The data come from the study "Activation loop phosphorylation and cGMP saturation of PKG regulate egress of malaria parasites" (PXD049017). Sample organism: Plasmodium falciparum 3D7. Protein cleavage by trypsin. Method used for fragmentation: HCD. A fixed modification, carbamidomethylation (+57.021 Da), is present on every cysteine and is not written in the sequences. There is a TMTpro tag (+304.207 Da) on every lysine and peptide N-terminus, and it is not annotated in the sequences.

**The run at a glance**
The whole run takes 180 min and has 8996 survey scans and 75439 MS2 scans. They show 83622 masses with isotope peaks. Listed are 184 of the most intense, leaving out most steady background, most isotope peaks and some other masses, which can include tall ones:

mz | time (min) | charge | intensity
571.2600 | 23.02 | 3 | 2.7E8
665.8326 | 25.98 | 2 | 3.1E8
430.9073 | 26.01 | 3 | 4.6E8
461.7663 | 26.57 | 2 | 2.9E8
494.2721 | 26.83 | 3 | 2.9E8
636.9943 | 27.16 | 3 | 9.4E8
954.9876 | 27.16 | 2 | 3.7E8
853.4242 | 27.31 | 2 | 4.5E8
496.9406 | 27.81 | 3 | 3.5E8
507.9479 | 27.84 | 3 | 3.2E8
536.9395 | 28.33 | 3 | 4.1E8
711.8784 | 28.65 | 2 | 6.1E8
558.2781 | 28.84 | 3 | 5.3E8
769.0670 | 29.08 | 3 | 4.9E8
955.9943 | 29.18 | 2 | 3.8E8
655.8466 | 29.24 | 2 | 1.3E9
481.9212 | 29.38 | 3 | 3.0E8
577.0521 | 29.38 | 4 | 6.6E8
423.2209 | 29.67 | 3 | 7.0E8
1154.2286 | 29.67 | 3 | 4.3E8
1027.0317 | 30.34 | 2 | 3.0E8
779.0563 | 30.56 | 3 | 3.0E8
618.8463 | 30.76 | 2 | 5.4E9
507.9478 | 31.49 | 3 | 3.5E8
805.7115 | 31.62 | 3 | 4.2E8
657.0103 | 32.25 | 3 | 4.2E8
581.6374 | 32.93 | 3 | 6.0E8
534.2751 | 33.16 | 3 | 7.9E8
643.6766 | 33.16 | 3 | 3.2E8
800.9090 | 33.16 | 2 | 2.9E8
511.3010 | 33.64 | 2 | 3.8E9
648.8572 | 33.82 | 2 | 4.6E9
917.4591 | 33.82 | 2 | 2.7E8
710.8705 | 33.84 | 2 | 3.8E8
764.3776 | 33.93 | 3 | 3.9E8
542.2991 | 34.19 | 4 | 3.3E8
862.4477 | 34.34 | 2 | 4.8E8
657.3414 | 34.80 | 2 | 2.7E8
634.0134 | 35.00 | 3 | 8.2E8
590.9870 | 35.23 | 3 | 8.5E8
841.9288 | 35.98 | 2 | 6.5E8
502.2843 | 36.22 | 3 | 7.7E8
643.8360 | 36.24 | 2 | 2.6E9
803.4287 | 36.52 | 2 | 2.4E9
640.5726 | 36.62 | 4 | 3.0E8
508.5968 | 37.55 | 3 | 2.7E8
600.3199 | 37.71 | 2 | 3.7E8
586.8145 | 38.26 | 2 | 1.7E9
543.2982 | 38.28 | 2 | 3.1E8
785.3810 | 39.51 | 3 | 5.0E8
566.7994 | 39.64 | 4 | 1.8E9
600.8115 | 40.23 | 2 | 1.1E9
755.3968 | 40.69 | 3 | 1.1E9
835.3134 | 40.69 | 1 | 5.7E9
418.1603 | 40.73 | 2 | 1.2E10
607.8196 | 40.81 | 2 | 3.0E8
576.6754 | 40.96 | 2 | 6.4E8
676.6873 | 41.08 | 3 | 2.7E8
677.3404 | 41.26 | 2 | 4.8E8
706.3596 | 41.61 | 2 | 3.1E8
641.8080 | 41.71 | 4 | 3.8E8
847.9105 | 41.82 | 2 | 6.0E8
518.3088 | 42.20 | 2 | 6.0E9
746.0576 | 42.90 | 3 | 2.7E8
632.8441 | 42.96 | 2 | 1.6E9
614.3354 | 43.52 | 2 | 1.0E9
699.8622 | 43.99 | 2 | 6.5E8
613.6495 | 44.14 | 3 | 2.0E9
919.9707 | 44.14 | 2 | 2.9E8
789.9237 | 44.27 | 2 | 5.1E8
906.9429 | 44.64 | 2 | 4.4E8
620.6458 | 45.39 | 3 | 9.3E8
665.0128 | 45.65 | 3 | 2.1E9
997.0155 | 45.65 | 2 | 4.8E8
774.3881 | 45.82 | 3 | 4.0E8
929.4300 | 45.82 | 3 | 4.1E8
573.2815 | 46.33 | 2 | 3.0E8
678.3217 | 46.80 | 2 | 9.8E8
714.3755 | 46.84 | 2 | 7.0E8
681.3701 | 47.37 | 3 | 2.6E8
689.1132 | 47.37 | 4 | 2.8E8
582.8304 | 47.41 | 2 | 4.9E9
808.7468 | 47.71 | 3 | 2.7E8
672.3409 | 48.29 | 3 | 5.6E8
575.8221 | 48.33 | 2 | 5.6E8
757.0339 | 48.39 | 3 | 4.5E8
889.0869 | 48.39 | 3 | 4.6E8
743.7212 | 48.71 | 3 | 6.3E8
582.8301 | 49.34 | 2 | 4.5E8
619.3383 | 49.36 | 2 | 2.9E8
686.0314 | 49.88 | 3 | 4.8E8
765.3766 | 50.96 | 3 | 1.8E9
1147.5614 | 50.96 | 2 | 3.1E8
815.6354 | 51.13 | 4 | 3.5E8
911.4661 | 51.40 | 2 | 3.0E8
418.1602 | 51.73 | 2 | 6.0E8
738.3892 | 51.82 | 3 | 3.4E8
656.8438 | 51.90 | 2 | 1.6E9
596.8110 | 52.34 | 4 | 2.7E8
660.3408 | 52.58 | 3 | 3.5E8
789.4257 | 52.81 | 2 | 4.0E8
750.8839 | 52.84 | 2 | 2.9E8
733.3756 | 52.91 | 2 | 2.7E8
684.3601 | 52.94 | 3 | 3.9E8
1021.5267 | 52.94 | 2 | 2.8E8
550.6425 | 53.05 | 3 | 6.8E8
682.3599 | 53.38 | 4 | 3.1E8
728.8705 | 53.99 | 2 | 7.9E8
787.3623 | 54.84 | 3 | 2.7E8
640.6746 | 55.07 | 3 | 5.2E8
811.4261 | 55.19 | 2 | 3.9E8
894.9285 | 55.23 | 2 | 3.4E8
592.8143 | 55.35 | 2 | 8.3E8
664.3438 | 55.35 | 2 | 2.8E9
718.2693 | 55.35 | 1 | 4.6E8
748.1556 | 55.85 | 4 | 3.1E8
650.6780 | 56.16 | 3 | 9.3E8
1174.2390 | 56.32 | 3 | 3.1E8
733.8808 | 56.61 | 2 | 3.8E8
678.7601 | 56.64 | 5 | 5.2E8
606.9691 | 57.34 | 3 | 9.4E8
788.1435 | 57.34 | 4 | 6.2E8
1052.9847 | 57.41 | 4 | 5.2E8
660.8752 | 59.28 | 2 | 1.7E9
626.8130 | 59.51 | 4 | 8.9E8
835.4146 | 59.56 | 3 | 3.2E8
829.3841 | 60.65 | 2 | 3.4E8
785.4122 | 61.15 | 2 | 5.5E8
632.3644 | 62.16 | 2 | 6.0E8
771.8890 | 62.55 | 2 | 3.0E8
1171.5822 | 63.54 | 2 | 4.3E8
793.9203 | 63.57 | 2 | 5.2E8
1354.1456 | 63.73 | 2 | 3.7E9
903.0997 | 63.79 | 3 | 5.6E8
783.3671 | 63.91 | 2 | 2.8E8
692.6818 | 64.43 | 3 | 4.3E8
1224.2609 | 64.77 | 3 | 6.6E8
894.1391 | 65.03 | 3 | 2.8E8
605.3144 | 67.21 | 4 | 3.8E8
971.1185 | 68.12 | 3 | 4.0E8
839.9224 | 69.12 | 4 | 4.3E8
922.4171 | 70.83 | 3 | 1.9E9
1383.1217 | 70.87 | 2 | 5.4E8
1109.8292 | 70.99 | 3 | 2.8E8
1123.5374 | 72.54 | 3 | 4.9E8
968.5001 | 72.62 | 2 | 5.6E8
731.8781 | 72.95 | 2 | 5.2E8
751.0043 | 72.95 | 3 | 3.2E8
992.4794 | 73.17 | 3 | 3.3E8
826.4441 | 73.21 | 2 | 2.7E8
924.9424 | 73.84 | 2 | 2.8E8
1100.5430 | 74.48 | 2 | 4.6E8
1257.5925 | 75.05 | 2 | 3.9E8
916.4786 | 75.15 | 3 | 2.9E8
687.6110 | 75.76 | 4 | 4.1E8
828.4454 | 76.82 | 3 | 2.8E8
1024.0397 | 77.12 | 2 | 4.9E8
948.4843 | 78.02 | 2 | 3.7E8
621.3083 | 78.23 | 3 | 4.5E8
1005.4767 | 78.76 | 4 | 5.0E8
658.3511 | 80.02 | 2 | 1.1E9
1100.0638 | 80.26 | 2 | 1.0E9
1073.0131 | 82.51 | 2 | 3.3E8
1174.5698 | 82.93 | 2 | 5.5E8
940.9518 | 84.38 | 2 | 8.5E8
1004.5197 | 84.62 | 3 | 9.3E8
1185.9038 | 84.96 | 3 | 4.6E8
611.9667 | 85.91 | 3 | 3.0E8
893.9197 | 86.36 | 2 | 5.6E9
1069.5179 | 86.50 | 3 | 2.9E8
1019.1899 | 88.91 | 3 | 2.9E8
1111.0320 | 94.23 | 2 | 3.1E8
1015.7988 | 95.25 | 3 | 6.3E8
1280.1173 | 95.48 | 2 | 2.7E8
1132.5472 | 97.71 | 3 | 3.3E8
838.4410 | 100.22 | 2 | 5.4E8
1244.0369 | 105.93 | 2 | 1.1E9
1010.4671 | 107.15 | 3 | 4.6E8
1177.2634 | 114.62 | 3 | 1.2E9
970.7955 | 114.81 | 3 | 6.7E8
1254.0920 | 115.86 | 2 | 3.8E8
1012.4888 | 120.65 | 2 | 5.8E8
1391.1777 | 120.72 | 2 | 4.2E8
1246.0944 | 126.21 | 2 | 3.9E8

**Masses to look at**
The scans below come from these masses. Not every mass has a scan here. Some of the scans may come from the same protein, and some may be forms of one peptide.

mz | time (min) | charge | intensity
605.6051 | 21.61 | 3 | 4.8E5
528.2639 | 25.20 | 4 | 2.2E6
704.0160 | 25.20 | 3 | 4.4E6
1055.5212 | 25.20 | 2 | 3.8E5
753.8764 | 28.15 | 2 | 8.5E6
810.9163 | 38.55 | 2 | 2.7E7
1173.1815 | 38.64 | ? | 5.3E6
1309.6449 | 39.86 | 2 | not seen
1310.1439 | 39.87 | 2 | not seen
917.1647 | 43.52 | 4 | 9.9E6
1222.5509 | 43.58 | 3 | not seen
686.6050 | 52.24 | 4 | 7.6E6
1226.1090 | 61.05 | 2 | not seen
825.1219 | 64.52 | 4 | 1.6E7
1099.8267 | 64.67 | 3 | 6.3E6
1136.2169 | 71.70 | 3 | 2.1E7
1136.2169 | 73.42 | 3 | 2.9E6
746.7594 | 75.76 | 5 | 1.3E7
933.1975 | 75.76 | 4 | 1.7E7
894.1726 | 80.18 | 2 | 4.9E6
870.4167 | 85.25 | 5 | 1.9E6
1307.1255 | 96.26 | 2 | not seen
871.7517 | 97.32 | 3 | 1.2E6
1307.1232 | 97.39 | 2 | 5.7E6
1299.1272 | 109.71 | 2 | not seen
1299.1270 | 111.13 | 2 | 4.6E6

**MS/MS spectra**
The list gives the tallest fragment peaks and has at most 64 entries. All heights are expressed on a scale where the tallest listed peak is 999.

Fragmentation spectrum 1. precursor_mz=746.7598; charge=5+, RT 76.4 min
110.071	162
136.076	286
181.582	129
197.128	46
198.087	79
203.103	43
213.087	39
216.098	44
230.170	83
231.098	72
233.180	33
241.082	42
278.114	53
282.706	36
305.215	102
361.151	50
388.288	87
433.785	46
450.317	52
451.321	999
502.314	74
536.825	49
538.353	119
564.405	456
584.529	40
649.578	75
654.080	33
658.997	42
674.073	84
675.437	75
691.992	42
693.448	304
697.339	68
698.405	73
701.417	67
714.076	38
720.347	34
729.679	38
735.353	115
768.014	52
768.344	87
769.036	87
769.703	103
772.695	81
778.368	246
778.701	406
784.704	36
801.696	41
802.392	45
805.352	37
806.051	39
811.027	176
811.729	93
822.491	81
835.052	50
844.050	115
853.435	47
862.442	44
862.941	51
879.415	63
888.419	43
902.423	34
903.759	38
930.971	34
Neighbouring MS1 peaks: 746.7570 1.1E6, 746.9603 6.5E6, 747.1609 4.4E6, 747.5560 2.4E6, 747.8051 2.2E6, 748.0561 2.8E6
Peaks accounted for: y1 451.321, y2 564.405, y2(2+) 282.706, y3 693.448, y4 822.491, b2(2+) 433.785, b3(2+) 502.314, b13(3+) 768.014, b14(3+) 811.027, b15(3+) 844.050, y3-18 675.437, b4-98(2+) 536.825, b7-18(2+) 778.368, b9-98(2+) 862.442, b9-18(2+) 902.423, b10-98(2+) 930.971, internal NT-18 198.087, internal TE-28 203.103, internal TE-18 213.087, internal NT 216.098, internal TE 231.098, internal YN 278.114, imm(H) 110.071, imm(Y) 136.076, intact tag 305.215, b13(3+) iso1 768.344, b9-98(2+) iso1 862.941
Top hit: KEHS[Phospho]NECFTHNDNEVYNTEELK [very likely, 90%] or KEHSNECFT[Phospho]HNDNEVYNTEELK [long shot, 5%]
Positional isomers that this scan does not fully resolve.
Protein: GYF domain-containing protein (PF3D7_0604500, C6KSP3)

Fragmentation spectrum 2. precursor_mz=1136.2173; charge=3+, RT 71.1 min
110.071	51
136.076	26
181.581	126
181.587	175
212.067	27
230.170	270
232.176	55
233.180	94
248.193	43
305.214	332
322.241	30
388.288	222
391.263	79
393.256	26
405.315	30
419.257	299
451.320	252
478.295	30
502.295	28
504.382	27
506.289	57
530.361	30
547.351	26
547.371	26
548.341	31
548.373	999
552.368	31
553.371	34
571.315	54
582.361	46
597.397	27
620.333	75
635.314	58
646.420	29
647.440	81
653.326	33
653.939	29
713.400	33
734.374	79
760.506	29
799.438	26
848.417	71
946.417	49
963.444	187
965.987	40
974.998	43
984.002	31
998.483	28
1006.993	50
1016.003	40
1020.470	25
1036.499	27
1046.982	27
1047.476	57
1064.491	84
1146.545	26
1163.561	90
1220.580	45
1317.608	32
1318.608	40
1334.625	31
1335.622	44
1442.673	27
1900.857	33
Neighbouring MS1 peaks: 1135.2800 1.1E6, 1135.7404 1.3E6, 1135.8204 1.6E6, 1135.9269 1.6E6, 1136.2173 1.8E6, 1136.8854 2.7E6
Peaks accounted for: y1 451.320, y2 548.373, y3 647.440, y5(2+) 597.397, y6(2+) 653.939, b1 419.257, b2 506.289, b3 620.333, b4 734.374, b5 848.417, b6 963.444, b7 1064.491, b8 1163.561, b9 1220.580, b10 1334.625, y2-18 530.361, y20-17(2+) 1442.673, b6-17 946.417, b7-17 1047.476, b8-17 1146.545, b10-17 1317.608, a1 391.263, a2 478.295, a7 1036.499, internal NK 547.351, internal NKV 646.420, intact tag 305.214, b10-17 iso1 1318.608, b10 iso1 1335.622
Top hit: NSNNNDTVGNS[Phospho]S[Phospho]STEDINKVPK [long shot, 25%] or NSNNNDTVGNSS[Phospho]S[Phospho]TEDINKVPK [long shot, 25%] or NSNNNDTVGNS[Phospho]SS[Phospho]TEDINKVPK [long shot, 20%] or NSNNNDTVGNSS[Phospho]ST[Phospho]EDINKVPK [long shot, 10%] or something unlisted [long shot, 20%]
Positional isomers that this scan does not fully resolve.
Protein: GYF domain-containing protein (PF3D7_0604500, C6KSP3), if the peptide is right

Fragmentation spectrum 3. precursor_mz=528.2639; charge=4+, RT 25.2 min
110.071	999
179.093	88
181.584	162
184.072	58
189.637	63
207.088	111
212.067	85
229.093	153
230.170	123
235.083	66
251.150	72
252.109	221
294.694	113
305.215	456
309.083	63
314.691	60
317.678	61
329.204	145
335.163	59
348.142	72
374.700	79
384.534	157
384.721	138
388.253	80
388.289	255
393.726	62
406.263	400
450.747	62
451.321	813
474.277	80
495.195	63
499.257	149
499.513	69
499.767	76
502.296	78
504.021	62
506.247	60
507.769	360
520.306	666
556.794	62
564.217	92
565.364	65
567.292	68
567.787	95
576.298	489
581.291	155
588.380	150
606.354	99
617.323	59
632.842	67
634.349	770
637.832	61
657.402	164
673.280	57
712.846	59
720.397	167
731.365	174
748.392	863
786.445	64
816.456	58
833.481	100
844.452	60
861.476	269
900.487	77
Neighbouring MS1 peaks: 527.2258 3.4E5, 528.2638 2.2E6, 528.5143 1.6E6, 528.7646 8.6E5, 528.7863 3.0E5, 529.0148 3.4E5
Peaks accounted for: y1 451.321, y2 588.380, y2(2+) 294.694, b1 406.263, b2 520.306, b3 634.349, b4 748.392, b5 861.476, b6(2+) 499.767, b7(2+) 556.794, y3-98 657.402, y3-98(2+) 329.204, y4-98 786.445, y4-98(2+) 393.726, y5-98 900.487, y5-98(2+) 450.747, y6-98(2+) 507.769, y7-98(2+) 576.298, y8-98(2+) 632.842, b2-18 502.296, b3-17 617.323, b4-17 731.365, b5-17 844.452, b10-98(2+) 712.846, a3 606.354, a4 720.397, a5 833.481, internal NN 229.093, internal IH 251.150, internal HN 252.109, internal HNNE 495.195, imm(H) 110.071, intact tag 305.215
Top hit: TNNNIHNNES[Phospho]HK [near certain, 99%]
Protein: GYF domain-containing protein (PF3D7_0604500, C6KSP3)

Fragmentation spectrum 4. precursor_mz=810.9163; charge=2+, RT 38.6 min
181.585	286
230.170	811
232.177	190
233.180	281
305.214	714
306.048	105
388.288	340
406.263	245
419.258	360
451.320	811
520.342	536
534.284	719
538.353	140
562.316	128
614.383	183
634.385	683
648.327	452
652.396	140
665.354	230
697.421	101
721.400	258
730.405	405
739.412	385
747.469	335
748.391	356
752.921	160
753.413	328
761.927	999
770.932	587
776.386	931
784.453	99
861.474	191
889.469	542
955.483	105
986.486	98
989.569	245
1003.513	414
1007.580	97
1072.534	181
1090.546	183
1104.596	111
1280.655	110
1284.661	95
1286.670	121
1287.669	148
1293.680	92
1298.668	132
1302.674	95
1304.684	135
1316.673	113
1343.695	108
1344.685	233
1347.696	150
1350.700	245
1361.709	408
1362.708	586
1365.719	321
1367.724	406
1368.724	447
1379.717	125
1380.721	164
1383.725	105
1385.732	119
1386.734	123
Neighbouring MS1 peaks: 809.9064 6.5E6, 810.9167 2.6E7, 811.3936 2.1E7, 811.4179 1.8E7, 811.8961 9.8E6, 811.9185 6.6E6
Peaks accounted for: y1 451.320, b1 419.258, b2 534.284, b3 648.327, b4 776.386, b5 889.469, b6 1003.513, y2-98 520.342, y3-98 634.385, y4-98 747.469, y6-98 989.569, y7-98 1104.596, b6-17 986.486, b7-98 1072.534, a4 748.391, a5 861.474, parent-98(2+) 761.927, intact tag 305.214
Top hit: NDNQLNS[Phospho]K [near certain, 99%]
Protein: GYF domain-containing protein (PF3D7_0604500, C6KSP3)

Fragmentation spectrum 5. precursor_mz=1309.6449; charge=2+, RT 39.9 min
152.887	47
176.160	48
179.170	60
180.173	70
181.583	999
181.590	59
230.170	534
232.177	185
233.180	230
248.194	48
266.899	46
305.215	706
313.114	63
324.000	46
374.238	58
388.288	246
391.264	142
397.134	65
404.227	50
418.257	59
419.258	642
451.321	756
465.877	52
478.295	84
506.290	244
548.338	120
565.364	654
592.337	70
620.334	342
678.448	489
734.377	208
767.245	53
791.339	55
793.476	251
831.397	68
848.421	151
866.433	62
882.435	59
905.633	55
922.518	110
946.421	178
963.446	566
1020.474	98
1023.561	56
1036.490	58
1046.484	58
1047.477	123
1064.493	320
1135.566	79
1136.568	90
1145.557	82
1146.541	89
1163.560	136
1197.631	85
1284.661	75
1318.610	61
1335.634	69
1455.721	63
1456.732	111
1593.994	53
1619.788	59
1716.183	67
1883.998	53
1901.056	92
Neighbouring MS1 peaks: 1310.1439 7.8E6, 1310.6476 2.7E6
Peaks accounted for: y1 451.321, y2 565.364, y3 678.448, y4 793.476, y5 922.518, y6 1023.561, y8 1197.631, y9 1284.661, y11 1455.721, b1 419.258, b2 506.290, b3 620.334, b4 734.377, b5 848.421, b6 963.446, b7 1064.493, b8 1163.560, y2-17 548.338, b5-17 831.397, b6-17 946.421, b7-18 1046.484, b7-17 1047.477, b8-18 1145.557, b8-17 1146.541, a1 391.264, a2 478.295, a3 592.337, a8 1135.566, intact tag 305.215, a8 iso1 1136.568
Top hit: NSNNNDTVGNSSSTEDINK [near certain, 99%]
Protein: GYF domain-containing protein (PF3D7_0604500, C6KSP3)

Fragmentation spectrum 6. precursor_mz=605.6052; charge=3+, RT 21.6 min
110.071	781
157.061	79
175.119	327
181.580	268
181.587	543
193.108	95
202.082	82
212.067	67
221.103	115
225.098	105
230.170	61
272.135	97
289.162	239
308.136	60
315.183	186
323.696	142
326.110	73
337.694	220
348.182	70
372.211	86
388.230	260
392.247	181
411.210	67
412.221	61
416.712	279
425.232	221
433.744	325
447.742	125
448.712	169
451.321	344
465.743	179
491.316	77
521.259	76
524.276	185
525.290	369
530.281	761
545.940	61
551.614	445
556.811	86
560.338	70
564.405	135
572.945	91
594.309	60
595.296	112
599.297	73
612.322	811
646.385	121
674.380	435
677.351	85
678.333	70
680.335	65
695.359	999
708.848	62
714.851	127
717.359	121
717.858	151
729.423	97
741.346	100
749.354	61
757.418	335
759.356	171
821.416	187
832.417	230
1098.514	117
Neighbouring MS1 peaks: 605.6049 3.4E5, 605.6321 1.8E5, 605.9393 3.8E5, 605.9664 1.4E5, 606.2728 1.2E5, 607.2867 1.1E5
Peaks accounted for: y1 175.119, y2 289.162, y3 388.230, y4 525.290, y5 612.322, y6 759.356, y7(2+) 448.712, b1 392.247, b2 491.316, y2-17 272.135, y5-18 594.309, y5-17 595.296, y6-64 695.359, y6-18 741.346, y7-64 832.417, y7-64(2+) 416.712, b3-98 560.338, b4-98 674.380, b5-98 821.416, parent-98(3+) 572.945, imm(H) 110.071
Top hit: SVS[Phospho]NM[Oxidation]HM[Oxidation]SHVNR [near certain, 99%]
Protein: GYF domain-containing protein (PF3D7_0604500, C6KSP3)

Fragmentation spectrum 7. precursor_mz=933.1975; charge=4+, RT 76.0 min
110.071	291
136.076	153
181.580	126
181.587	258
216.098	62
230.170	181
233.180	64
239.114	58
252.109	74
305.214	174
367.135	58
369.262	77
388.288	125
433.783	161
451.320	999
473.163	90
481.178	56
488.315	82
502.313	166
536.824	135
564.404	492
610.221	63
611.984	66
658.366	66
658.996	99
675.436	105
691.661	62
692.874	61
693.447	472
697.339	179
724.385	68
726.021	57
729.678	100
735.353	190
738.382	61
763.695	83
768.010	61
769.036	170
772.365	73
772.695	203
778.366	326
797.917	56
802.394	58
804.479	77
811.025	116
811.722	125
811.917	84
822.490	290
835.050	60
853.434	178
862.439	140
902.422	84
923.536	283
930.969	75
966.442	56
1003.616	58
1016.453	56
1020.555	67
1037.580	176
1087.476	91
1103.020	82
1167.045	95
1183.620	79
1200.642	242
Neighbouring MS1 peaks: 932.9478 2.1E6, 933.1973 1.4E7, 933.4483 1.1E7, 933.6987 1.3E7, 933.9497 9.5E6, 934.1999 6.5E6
The same neutral mass as scan 1, in a different charge state and at about the same time. The peaks in common include scan 1's b2(2+), b3(2+), b13(3+), b14(3+), y1, y2, y3 and y4.
Peaks accounted for: y1 451.320, y2 564.404, y3 693.447, y4 822.490, y5 923.536, y6 1037.580, y7 1200.642, b1(2+) 369.262, b2(2+) 433.783, b3 1003.616, b3(2+) 502.313, b11(3+) 691.661, b13(3+) 768.010, b14(3+) 811.025, y3-18 675.436, y4-18 804.479, y6-17 1020.555, y7-17 1183.620, b4-98(2+) 536.824, b6-98(2+) 658.366, b7-98(2+) 738.382, b7-18(2+) 778.366, b8-98(2+) 811.917, b9-98(2+) 862.439, b9-18(2+) 902.422, b10-98(2+) 930.969, b14-98(2+) 1167.045, internal NT 216.098, internal TH 239.114, internal HN 252.109, internal HND 367.135, internal NDNE 473.163, internal HNDN 481.178, imm(H) 110.071, imm(Y) 136.076, intact tag 305.214
Top hit: KEHS[Phospho]NECFTHNDNEVYNTEELK [near certain, 99%]
Protein: GYF domain-containing protein (PF3D7_0604500, C6KSP3)

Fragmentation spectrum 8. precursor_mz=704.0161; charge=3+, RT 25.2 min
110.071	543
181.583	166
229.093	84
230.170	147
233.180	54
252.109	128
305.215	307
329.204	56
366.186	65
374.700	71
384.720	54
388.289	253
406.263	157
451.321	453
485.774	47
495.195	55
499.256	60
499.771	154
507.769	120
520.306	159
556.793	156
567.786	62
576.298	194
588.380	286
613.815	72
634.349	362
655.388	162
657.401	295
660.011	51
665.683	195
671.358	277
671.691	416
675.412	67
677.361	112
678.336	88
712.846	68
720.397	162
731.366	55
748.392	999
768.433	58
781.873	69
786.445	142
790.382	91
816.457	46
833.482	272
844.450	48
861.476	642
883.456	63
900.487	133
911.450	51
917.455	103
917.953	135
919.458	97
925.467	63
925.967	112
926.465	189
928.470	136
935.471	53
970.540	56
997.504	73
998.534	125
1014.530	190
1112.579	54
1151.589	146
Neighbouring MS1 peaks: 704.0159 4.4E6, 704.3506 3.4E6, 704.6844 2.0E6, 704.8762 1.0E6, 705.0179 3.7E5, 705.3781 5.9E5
The same neutral mass as scan 3, at another charge and at about the same time. The peaks in common include that scan's b2, b3, b4, b5, b6(2+), b7(2+), y1 and y2.
Peaks accounted for: y1 451.321, y2 588.380, b1 406.263, b2 520.306, b3 634.349, b4 748.392, b5 861.476, b6 998.534, b6(2+) 499.771, b7 1112.579, b7(2+) 556.793, b8(2+) 613.815, b9(2+) 678.336, y3-98 657.401, y3-98(2+) 329.204, y4-98 786.445, y5-98 900.487, y6-98 1014.530, y6-98(2+) 507.769, y7-98 1151.589, y7-98(2+) 576.298, b4-17 731.366, b5-17 844.450, b10-98(2+) 712.846, a4 720.397, a5 833.482, a6 970.540, parent-98(3+) 671.358, internal NN 229.093, internal HN 252.109, internal HNNE 495.195, imm(H) 110.071, intact tag 305.215, parent-98(3+) iso1 671.691
Top hit: TNNNIHNNES[Phospho]HK [near certain, 99%]
Protein: GYF domain-containing protein (PF3D7_0604500, C6KSP3)

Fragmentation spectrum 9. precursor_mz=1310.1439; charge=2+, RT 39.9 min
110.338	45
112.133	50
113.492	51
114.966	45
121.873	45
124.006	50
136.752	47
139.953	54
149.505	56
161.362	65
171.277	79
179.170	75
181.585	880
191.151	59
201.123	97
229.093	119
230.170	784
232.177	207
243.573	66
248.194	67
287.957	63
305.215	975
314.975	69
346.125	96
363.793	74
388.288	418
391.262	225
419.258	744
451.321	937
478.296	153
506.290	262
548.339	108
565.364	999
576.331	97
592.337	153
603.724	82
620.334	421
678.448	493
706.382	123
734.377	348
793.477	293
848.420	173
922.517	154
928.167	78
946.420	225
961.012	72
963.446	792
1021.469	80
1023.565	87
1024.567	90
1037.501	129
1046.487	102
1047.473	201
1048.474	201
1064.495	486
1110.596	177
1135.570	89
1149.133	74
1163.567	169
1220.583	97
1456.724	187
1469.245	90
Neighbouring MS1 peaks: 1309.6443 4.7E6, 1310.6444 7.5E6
Peaks accounted for: y1 451.321, y2 565.364, y3 678.448, y4 793.477, y5 922.517, y6 1023.565, y7 1110.596, b1 419.258, b2 506.290, b3 620.334, b4 734.377, b5 848.420, b6 963.446, b7 1064.495, b8 1163.567, b9 1220.583, y2-17 548.339, b6-17 946.420, b7-18 1046.487, b7-17 1047.473, a1 391.262, a2 478.296, a3 592.337, a4 706.382, a8 1135.570, internal TV 201.123, internal NN 229.093, internal TED 346.125, intact tag 305.215, y6 iso1 1024.567, b7-17 iso1 1048.474
Top hit: NSNNNDTVGNSSSTEDINK isolated at M+1 [very likely, 90%] or NSNNNDTVGN[Deamidated]SSSTEDINK [long shot, 5%]
The 1 Da shift has two readings: isotope or deamidation.
Protein: GYF domain-containing protein (PF3D7_0604500, C6KSP3)

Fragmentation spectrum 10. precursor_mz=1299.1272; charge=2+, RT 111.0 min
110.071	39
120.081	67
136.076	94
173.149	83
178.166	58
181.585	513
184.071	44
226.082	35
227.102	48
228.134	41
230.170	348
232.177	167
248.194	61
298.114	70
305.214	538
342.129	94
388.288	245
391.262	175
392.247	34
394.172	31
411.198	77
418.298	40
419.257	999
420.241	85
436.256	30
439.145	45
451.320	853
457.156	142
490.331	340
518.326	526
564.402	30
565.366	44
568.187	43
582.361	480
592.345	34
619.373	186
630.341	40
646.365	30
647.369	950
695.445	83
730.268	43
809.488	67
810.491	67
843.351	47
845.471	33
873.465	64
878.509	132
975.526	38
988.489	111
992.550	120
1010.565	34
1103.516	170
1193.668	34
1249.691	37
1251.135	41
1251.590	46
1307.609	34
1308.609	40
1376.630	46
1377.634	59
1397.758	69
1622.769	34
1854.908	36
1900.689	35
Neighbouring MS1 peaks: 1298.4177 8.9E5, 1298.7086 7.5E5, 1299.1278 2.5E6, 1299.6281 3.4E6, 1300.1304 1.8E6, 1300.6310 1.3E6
Peaks accounted for: y1 451.320, y2 582.361, y3 695.445, y4 809.488, b1 419.257, b2 518.326, b3 647.369, b5 873.465, b6 988.489, b7 1103.516, b9 1307.609, y5-98 878.509, y6-98 992.550, y9-98 1249.691, b3-17 630.341, b10-18 1376.630, a1 391.262, a2 490.331, a3 619.373, a5 845.471, internal EP 227.102, internal LN 228.134, internal PED 342.129, internal PEDD 457.156, imm(F) 120.081, intact tag 305.214, y4 iso1 810.491, b9 iso1 1308.609, b10-18 iso1 1377.634
Top hit: NVEPEDDFGSLNS[Phospho]NIMK [very likely, 90%] or NVEPEDDFGS[Phospho]LNSNIMK [long shot, 5%]
Positional isomers that this scan does not fully resolve.
Protein: GYF domain-containing protein (PF3D7_0604500, C6KSP3)

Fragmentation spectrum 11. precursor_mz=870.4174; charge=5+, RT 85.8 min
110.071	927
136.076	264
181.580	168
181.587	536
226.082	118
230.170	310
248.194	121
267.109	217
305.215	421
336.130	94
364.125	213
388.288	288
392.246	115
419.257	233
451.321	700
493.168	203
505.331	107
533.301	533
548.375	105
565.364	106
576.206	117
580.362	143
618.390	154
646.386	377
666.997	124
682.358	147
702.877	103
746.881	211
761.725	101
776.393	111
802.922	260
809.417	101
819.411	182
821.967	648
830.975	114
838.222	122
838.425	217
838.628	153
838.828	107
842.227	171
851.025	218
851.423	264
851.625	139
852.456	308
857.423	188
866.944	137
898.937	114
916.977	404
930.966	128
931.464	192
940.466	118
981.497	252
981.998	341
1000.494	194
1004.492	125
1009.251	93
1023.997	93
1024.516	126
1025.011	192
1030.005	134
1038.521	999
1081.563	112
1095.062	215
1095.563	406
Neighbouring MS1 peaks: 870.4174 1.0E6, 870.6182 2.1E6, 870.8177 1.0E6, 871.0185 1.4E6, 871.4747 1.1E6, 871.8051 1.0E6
Peaks accounted for: y1 451.321, y2 580.362, b1 419.257, b2 533.301, b3 646.386, b11(2+) 802.922, b12(2+) 852.456, b13(2+) 916.977, b14(2+) 981.497, b15(2+) 1038.521, b16(2+) 1095.062, y4-98 809.417, b15-17(2+) 1030.005, a3 618.390, internal HE 267.109, imm(H) 110.071, imm(Y) 136.076, intact tag 305.215, b14(2+) iso1 981.998, b16(2+) iso1 1095.563
Top hit: NNIPQGYRDELVEENIHENVDM[Oxidation]LQNRCS[Phospho]EK [very likely, 90%]
Protein: GYF domain-containing protein (PF3D7_0604500, C6KSP3)

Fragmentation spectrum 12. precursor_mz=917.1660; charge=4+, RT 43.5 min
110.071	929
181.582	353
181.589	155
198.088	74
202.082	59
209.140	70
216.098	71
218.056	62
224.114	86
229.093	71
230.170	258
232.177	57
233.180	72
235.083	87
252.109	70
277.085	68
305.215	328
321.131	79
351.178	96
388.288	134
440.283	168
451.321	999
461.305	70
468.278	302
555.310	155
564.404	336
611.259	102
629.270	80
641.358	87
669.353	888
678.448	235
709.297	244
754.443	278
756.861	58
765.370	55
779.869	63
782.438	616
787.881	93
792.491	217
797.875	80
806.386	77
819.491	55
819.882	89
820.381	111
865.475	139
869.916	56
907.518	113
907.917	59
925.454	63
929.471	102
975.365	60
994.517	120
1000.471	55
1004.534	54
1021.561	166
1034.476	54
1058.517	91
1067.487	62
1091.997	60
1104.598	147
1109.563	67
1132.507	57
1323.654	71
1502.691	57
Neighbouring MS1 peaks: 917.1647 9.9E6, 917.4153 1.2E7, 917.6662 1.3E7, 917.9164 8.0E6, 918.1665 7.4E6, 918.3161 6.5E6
Peaks accounted for: y1 451.321, y2 564.404, y3 678.448, y4 792.491, y5 907.518, y6 1021.561, b1 468.278, b2 555.310, b3 669.353, b4 782.438, b5 929.471, b6 1058.517, b11(2+) 819.882, y6-17 1004.534, y7-64 1104.598, b5-64 865.475, b6-64 994.517, b9-64 1323.654, a1 440.283, a3 641.358, a4 754.443, internal NT-18 198.088, internal SN 202.082, internal NT 216.098, internal NH-28 224.114, internal NN 229.093, internal NH 252.109, internal M[Oxidation]E 277.085, internal NHV 351.178, imm(H) 110.071, intact tag 305.215, b11(2+) iso1 820.381
Top hit: YSNIM[Oxidation]ENTNNHVNNNS[Phospho]NHM[Oxidation]NDNNIK [very likely, 90%] or YSNIM[Oxidation]ENT[Phospho]NNHVNNNSNHM[Oxidation]NDNNIK [long shot, 10%]
Positional isomers that this scan does not fully resolve.
Protein: GYF domain-containing protein (PF3D7_0604500, C6KSP3)

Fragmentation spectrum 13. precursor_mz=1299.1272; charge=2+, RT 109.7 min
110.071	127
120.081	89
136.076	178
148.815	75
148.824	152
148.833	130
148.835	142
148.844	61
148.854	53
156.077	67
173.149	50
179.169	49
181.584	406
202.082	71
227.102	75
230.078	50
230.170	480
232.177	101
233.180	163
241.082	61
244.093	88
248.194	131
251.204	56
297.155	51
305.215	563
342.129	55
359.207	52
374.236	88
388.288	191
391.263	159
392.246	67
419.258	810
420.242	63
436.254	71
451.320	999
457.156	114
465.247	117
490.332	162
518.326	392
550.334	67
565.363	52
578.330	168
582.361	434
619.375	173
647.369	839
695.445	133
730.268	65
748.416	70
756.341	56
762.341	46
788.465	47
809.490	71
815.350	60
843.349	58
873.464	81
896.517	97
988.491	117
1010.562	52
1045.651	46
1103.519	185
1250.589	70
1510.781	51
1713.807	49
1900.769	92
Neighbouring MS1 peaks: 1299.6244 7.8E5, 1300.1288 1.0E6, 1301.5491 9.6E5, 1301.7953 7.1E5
The same precursor as scan 10. A modification may sit on another residue here, which would move the fragments between the two sites. The peaks in common include that scan's b3, b5, b6, b7, y1, y2, y3 and y4.
Peaks accounted for: y1 451.320, y2 582.361, y3 695.445, y4 809.490, y5 896.517, y6 1010.562, b1 419.258, b2 518.326, b3 647.369, b5 873.464, b6 988.491, b7 1103.519, b8 1250.589, a1 391.263, a2 490.332, a3 619.375, internal NS 202.082, internal EP 227.102, internal PED 342.129, internal PEDD 457.156, imm(F) 120.081, intact tag 305.215
Top hit: NVEPEDDFGS[Phospho]LNSNIMK [near certain, 99%]
Protein: GYF domain-containing protein (PF3D7_0604500, C6KSP3)

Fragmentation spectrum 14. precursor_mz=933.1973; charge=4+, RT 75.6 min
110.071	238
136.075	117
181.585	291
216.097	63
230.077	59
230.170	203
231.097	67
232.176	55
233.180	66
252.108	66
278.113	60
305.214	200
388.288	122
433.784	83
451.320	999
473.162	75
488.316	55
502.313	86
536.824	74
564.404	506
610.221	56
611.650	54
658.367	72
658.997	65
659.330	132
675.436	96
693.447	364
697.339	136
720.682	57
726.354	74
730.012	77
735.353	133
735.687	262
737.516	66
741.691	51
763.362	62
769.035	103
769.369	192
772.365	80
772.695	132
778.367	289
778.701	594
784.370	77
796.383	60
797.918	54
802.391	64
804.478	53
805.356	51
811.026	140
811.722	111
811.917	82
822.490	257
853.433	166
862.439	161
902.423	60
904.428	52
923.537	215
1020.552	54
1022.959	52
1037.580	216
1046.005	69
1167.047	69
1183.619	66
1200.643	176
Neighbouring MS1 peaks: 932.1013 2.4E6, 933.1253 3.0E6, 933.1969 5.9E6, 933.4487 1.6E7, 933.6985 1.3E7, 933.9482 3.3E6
Same precursor as scan 7 and at about the same time. Recurring here: that scan's b14(3+), y1, y2, y3, y4, y5, y6 and y7.
Peaks accounted for: y1 451.320, y2 564.404, y3 693.447, y4 822.490, y5 923.537, y6 1037.580, y7 1200.643, b1 737.516, b2(2+) 433.784, b3(2+) 502.313, b14(3+) 811.026, y3-18 675.436, y4-18 804.478, y6-17 1020.552, y7-17 1183.619, b4-98(2+) 536.824, b6-98(2+) 658.367, b7-18(2+) 778.367, b8-98(2+) 811.917, b9-98(2+) 862.439, b9-18(2+) 902.423, b14-98(2+) 1167.047, internal NT 216.097, internal ND 230.077, internal TE 231.097, internal HN 252.108, internal YN 278.113, internal NDNE 473.162, imm(H) 110.071, imm(Y) 136.075, intact tag 305.214
Top hit: KEHS[Phospho]NECFTHNDNEVYNTEELK [near certain, 99%]
Protein: GYF domain-containing protein (PF3D7_0604500, C6KSP3)

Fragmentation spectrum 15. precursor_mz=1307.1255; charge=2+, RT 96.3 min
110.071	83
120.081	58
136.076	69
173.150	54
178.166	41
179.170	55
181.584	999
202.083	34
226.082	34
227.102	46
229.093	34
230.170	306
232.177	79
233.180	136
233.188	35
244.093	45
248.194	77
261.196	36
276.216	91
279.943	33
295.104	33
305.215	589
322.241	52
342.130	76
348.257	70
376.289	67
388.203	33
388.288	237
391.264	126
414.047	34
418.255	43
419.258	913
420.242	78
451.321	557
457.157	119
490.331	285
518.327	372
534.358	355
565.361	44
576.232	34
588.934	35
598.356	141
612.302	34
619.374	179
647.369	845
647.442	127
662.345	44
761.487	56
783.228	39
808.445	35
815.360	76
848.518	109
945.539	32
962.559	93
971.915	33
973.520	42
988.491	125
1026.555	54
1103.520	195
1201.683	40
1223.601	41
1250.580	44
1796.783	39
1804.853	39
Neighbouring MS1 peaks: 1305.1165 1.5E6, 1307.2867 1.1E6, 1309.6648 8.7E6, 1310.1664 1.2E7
Relative to scan 10, this peptide measures about 16.00 Da heavier. Shared peaks include that scan's b1, b2, b3, b6, b7 and y1. Shifted by that mass: scan 10's y2 to 598.356.
Peaks accounted for: y1 451.321, y2 598.356, y6 1026.555, b1 419.258, b2 518.327, b3 647.369, b6 988.491, b7 1103.520, b8 1250.580, y2-64 534.358, y3-64 647.442, y4-64 761.487, y5-64 848.518, y6-64 962.559, a1 391.264, a2 490.331, a3 619.374, internal NS 202.083, internal EP 227.102, internal PED 342.130, internal PEDD 457.157, imm(F) 120.081, intact tag 305.215
Top hit: NVEPEDDFGS[Phospho]LNSNIM[Oxidation]K [very likely, 90%] or NVEPEDDFGSLNS[Phospho]NIM[Oxidation]K [long shot, 5%]
Positional isomers that this scan does not fully resolve.
Protein: GYF domain-containing protein (PF3D7_0604500, C6KSP3)

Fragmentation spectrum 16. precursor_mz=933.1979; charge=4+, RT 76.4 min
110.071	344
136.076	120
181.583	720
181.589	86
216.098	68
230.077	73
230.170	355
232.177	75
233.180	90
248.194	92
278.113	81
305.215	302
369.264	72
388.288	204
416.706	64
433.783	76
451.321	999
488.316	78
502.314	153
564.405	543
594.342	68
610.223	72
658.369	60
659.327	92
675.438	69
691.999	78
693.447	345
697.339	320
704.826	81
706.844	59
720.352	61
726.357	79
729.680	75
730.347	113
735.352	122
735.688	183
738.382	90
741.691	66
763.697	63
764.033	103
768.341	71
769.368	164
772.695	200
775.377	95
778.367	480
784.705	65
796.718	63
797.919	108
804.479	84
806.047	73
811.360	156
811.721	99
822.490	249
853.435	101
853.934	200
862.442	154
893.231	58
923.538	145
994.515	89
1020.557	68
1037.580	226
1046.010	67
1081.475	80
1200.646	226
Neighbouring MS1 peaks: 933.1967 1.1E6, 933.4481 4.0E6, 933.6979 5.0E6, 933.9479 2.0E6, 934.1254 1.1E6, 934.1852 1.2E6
The same neutral mass as scan 1, in a different charge state and at about the same time. Recurring here: scan 1's b2(2+), b3(2+), y1, y2, y3 and y4.
Peaks accounted for: y1 451.321, y2 564.405, y3 693.447, y4 822.490, y5 923.538, y6 1037.580, y7 1200.646, b1(2+) 369.264, b2(2+) 433.783, b3(2+) 502.314, y3-18 675.438, y4-18 804.479, y6-17 1020.557, b6-98(2+) 658.369, b7-98(2+) 738.382, b7-18(2+) 778.367, b9-98(2+) 862.442, internal NT 216.098, internal ND 230.077, internal YN 278.113, imm(H) 110.071, imm(Y) 136.076, intact tag 305.215
Top hit: KEHS[Phospho]NECFTHNDNEVYNTEELK [near certain, 98%]
Protein: GYF domain-containing protein (PF3D7_0604500, C6KSP3)

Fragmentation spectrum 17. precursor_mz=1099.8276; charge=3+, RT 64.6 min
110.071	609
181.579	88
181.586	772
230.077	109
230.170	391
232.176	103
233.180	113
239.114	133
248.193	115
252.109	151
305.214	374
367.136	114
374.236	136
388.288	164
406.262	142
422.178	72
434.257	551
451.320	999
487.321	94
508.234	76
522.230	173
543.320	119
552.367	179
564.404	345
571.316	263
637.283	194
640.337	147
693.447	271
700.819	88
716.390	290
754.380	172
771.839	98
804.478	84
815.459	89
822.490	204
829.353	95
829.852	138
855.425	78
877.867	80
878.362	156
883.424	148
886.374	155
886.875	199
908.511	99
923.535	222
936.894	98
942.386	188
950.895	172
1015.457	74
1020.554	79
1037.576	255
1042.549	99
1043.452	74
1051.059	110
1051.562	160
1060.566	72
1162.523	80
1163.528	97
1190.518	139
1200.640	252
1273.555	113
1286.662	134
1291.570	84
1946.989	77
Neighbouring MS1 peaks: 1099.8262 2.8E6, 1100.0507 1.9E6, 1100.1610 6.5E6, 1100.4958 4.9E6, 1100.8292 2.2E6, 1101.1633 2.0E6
Against scan 14, this peptide measures about 432.30 Da lighter. Recurring here: that scan's y1, y2, y3, y4, y5, y6 and y7.
Peaks accounted for: y1 451.320, y2 564.404, y3 693.447, y4 822.490, y5 923.535, y6 1037.576, y7 1200.640, b1 434.257, b2 571.316, y4-18 804.478, y6-17 1020.554, b3-98 640.337, b4-98 754.380, b5-98 883.424, b6-98 1043.452, b6-98(2+) 522.230, b7-98 1190.518, b8-98 1291.570, b10-98(2+) 771.839, b11-98(2+) 829.353, b12-98(2+) 886.374, b13-98(2+) 950.895, a1 406.262, a2 543.320, internal ND 230.077, internal TH 239.114, internal HN 252.109, internal HND 367.136, imm(H) 110.071, intact tag 305.214, b11-98(2+) iso1 829.852, b12-98(2+) iso1 886.875
Top hit: EHS[Phospho]NECFTHNDNEVYNTEELK [near certain, 98%]
Protein: GYF domain-containing protein (PF3D7_0604500, C6KSP3)

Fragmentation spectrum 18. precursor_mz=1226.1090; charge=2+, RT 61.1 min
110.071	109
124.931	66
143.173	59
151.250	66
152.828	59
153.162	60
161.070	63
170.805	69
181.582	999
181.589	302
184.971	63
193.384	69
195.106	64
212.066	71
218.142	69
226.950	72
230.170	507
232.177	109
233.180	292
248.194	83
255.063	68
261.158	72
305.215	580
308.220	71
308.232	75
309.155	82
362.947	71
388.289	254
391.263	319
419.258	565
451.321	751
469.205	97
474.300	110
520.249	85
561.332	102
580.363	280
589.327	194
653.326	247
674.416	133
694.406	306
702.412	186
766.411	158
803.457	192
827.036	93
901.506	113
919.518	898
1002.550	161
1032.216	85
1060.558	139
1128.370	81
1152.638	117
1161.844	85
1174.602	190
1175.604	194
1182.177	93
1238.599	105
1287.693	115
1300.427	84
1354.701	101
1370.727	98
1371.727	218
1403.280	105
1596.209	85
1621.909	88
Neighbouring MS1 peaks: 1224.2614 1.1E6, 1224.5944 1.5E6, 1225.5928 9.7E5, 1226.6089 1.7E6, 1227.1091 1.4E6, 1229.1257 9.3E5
Peaks accounted for: y1 451.321, y2 580.363, y3 694.406, y5 919.518, b1 419.258, b3 653.326, b4 766.411, b8 1238.599, y5-18 901.506, y6-98 1002.550, b3-64 589.327, b4-64 702.412, b5-64 803.457, b7-64 1060.558, b8-64 1174.602, b9-64 1287.693, a1 391.263, internal PQNE 469.205, intact tag 305.215, b8-64 iso1 1175.604
Top hit: NM[Oxidation]SLTQENIT[Phospho]PQNEK [near certain, 99%]
Protein: GYF domain-containing protein (PF3D7_0604500, C6KSP3)

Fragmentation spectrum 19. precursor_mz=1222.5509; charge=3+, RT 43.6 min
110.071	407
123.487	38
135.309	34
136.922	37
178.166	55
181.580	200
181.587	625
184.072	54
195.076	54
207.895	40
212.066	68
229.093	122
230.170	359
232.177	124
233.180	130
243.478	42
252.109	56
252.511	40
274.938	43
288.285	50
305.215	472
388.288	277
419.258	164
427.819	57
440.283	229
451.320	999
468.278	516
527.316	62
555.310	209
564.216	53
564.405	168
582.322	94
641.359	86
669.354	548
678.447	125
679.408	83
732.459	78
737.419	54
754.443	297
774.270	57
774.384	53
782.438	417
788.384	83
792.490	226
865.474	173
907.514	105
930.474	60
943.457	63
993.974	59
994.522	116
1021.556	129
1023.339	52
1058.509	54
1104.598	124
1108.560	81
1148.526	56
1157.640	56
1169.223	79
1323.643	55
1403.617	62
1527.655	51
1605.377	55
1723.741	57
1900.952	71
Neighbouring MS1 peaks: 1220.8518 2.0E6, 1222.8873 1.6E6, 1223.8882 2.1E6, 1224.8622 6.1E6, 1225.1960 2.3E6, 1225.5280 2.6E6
Peaks accounted for: y1 451.320, y2 564.405, y3 678.447, y4 792.490, y5 907.514, y6 1021.556, b1 468.278, b2 555.310, b3 669.354, b4 782.438, b6 1058.509, y7-64 1104.598, y17-17(2+) 1148.526, b5-64 865.474, b6-64 994.522, b7-64 1108.560, b9-64 1403.617, a1 440.283, a2 527.316, a3 641.359, a4 754.443, internal NN 229.093, internal NH 252.109, imm(H) 110.071, intact tag 305.215
Top hit: YSNIM[Oxidation]ENT[Phospho]NNHVNNNSNHM[Oxidation]NDNNIK [toss-up, 45%] or YSNIM[Oxidation]ENTNNHVNNNS[Phospho]NHM[Oxidation]NDNNIK [toss-up, 45%]
Positional isomers that this scan does not fully resolve.
Protein: GYF domain-containing protein (PF3D7_0604500, C6KSP3)

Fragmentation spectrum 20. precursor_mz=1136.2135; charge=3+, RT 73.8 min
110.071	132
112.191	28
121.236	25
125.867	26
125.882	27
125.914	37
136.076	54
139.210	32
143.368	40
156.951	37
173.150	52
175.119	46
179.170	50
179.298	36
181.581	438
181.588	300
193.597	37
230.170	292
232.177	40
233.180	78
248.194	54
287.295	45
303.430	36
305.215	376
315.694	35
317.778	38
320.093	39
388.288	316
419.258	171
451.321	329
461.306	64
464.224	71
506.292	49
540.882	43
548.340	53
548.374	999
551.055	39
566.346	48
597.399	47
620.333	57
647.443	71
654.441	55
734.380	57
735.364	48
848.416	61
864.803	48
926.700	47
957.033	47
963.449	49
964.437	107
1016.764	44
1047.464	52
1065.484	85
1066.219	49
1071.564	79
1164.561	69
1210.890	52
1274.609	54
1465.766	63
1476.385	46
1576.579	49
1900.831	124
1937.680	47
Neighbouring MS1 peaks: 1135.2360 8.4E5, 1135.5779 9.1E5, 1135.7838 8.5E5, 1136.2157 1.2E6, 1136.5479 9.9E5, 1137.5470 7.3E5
Peaks accounted for: y1 451.321, y2 548.374, y3 647.443, y5(2+) 597.399, b1 419.258, b2 506.292, b3 620.333, b4 734.380, b5 848.416, b6 963.449, b7-17 1047.464, intact tag 305.215
Top hit: NSNNNDTVGNS[Phospho]S[Phospho]STEDINKVPK [long shot, 15%] or NSNNNDTVGNSS[Phospho]S[Phospho]TEDINKVPK [long shot, 15%] or NSNNNDTVGNS[Phospho]SS[Phospho]TEDINKVPK [long shot, 15%] or NSNNNDT[Phospho]VGNS[Phospho]SSTEDINKVPK [long shot, 10%] or something unlisted [toss-up, 45%]
Positional isomers that this scan does not fully resolve.
Protein: GYF domain-containing protein (PF3D7_0604500, C6KSP3), if the peptide is right

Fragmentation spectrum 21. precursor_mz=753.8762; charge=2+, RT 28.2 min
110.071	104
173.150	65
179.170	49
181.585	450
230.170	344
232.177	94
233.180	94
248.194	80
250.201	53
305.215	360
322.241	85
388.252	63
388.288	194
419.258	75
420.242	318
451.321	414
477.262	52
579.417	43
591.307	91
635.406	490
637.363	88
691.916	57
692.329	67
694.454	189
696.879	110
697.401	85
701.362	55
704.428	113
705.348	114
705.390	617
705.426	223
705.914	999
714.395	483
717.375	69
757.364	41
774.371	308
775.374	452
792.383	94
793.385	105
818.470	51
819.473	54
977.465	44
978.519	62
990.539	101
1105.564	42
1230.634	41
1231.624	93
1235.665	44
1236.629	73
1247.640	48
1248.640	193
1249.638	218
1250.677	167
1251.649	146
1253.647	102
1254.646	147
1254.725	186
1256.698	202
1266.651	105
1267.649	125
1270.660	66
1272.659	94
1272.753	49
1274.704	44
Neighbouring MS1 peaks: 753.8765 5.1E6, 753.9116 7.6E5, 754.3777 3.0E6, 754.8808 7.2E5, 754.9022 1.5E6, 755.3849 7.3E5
Peaks accounted for: y1 451.321, y3 635.406, b1 420.242, b2 477.262, b3 591.307, b4 705.348, y4-98 704.428, y5-98 818.470, b5-98 774.371, intact tag 305.215
Top hit: DGNNS[Phospho]PSK [near certain, 98%]
Protein: GYF domain-containing protein (PF3D7_0604500, C6KSP3)

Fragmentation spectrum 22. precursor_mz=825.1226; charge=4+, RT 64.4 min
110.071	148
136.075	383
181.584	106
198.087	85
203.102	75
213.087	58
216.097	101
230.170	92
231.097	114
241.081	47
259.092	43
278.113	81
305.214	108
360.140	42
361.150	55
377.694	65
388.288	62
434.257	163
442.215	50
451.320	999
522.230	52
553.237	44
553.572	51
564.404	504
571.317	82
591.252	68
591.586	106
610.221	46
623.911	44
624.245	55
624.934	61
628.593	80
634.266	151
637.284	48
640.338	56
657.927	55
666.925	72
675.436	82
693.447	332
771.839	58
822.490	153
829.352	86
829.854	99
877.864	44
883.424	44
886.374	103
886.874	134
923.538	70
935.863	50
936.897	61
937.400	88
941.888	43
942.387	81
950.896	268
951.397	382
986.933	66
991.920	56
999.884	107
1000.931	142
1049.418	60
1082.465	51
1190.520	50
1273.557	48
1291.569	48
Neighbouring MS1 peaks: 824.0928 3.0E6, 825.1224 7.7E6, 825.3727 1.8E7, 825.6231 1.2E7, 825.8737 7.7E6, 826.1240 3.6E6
The same neutral mass as scan 17, at another charge and at about the same time. Recurring here: that scan's b1, b2, y1, y2, y3, y4 and y5.
Peaks accounted for: y1 451.320, y2 564.404, y3 693.447, y4 822.490, y5 923.538, b1 434.257, b2 571.317, b12(3+) 623.911, b13(2+) 999.884, b13(3+) 666.925, b14(2+) 1049.418, y3-18 675.436, b3-98 640.338, b4-98(2+) 377.694, b5-98 883.424, b5-98(2+) 442.215, b6-98(2+) 522.230, b7-98 1190.520, b8-98 1291.569, b10-98(2+) 771.839, b11-98(2+) 829.352, b12-98(2+) 886.374, b13-98(2+) 950.896, internal NT-18 198.087, internal TE-28 203.102, internal TE-18 213.087, internal NT 216.097, internal TE 231.097, internal EE-18 241.081, internal EE 259.092, internal YN 278.113, internal TEE 360.140, imm(H) 110.071, imm(Y) 136.075, intact tag 305.214, b12(3+) iso1 624.245, b11-98(2+) iso1 829.854, b12-98(2+) iso1 886.874, b13-98(2+) iso1 951.397
Top hit: EHS[Phospho]NECFTHNDNEVYNTEELK [near certain, 99%]
Protein: GYF domain-containing protein (PF3D7_0604500, C6KSP3)

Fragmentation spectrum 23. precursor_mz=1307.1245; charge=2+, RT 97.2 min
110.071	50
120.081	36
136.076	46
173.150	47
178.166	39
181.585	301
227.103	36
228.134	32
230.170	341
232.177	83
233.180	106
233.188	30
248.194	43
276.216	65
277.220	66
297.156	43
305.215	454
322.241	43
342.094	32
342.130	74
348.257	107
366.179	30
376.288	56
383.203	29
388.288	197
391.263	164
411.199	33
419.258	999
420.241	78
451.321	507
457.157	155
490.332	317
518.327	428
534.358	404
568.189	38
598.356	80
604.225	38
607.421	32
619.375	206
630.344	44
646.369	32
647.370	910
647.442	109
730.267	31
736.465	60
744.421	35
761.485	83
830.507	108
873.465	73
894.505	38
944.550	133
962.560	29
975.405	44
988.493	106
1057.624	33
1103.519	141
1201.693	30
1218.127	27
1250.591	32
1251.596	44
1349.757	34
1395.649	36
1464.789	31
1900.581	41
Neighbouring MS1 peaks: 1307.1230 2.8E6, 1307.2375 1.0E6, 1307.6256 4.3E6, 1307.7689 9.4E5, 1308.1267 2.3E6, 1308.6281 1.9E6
Same precursor as scan 15. A modification may sit on another residue here, which would move the fragments between the two sites. Shared peaks include scan 15's b1, b2, b3, b6, b7, b8, y1 and y2.
Peaks accounted for: y1 451.321, y2 598.356, b1 419.258, b2 518.327, b3 647.370, b4 744.421, b5 873.465, b6 988.493, b7 1103.519, b8 1250.591, y2-64 534.358, y3-64 647.442, y4-64 761.485, y5-98 894.505, b3-17 630.344, a1 391.263, a2 490.332, a3 619.375, internal EP 227.103, internal LN 228.134, internal PED 342.130, internal PEDD 457.157, internal PEDDF 604.225, imm(F) 120.081, intact tag 305.215, b8 iso1 1251.596
Top hit: NVEPEDDFGSLNS[Phospho]NIM[Oxidation]K [very likely, 85%] or NVEPEDDFGS[Phospho]LNSNIM[Oxidation]K [long shot, 10%]
Positional isomers that this scan does not fully resolve.
Protein: GYF domain-containing protein (PF3D7_0604500, C6KSP3)

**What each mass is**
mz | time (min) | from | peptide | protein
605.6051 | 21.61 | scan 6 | SVS[Phospho]NM[Oxidation]HM[Oxidation]SHVNR | GYF domain-containing protein (C6KSP3)
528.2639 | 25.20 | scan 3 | TNNNIHNNES[Phospho]HK | GYF domain-containing protein (C6KSP3)
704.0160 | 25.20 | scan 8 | TNNNIHNNES[Phospho]HK | GYF domain-containing protein (C6KSP3)
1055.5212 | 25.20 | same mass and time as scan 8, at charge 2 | TNNNIHNNES[Phospho]HK | GYF domain-containing protein (C6KSP3)
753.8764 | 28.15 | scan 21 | DGNNS[Phospho]PSK | GYF domain-containing protein (C6KSP3)
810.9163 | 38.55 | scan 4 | NDNQLNS[Phospho]K | GYF domain-containing protein (C6KSP3)
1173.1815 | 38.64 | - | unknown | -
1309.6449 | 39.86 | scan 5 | NSNNNDTVGNSSSTEDINK | GYF domain-containing protein (C6KSP3)
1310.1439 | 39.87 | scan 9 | NSNNNDTVGNSSSTEDINK isolated at M+1 | GYF domain-containing protein (C6KSP3)
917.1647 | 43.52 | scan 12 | YSNIM[Oxidation]ENTNNHVNNNS[Phospho]NHM[Oxidation]NDNNIK (site uncertain) | GYF domain-containing protein (C6KSP3)
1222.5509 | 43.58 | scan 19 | YSNIM[Oxidation]ENT[Phospho]NNHVNNNSNHM[Oxidation]NDNNIK (site uncertain) | GYF domain-containing protein (C6KSP3)
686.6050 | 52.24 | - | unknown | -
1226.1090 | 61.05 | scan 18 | NM[Oxidation]SLTQENIT[Phospho]PQNEK | GYF domain-containing protein (C6KSP3)
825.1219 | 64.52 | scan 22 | EHS[Phospho]NECFTHNDNEVYNTEELK | GYF domain-containing protein (C6KSP3)
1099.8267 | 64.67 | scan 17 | EHS[Phospho]NECFTHNDNEVYNTEELK | GYF domain-containing protein (C6KSP3)
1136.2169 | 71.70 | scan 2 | NSNNNDTVGNS[Phospho]S[Phospho]STEDINKVPK (only a guess) | GYF domain-containing protein (C6KSP3), if the peptide is right
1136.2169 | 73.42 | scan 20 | NSNNNDTVGNS[Phospho]S[Phospho]STEDINKVPK (only a guess) | GYF domain-containing protein (C6KSP3), if the peptide is right
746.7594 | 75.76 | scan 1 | KEHS[Phospho]NECFTHNDNEVYNTEELK (site uncertain) | GYF domain-containing protein (C6KSP3)
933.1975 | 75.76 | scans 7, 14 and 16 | KEHS[Phospho]NECFTHNDNEVYNTEELK | GYF domain-containing protein (C6KSP3)
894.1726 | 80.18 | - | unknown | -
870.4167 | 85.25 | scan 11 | NNIPQGYRDELVEENIHENVDM[Oxidation]LQNRCS[Phospho]EK | GYF domain-containing protein (C6KSP3)
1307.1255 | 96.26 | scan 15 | NVEPEDDFGS[Phospho]LNSNIM[Oxidation]K (site uncertain) | GYF domain-containing protein (C6KSP3)
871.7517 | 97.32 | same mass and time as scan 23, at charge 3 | NVEPEDDFGSLNS[Phospho]NIM[Oxidation]K (site uncertain) | GYF domain-containing protein (C6KSP3)
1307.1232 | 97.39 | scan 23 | NVEPEDDFGSLNS[Phospho]NIM[Oxidation]K (site uncertain) | GYF domain-containing protein (C6KSP3)
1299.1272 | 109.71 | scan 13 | NVEPEDDFGS[Phospho]LNSNIMK | GYF domain-containing protein (C6KSP3)
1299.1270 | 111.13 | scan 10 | NVEPEDDFGSLNS[Phospho]NIMK (site uncertain) | GYF domain-containing protein (C6KSP3)

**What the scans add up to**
- Scans 1, 3, 4, 5, 6, 7, 8, 9, 10, 11, 12, 13, 14, 15, 16, 17, 18, 19, 21, 22 and 23: 11 peptides of GYF domain-containing protein (PF3D7_0604500, C6KSP3). These scans cover residues 1085-1100, 1168-1179, 1272-1293, 1350-1361, 1462-1491, 1649-1673, 1748-1766, 1883-1899 and 2265-2279 of its 2874 residues. Scans 2 and 20 may belong here too.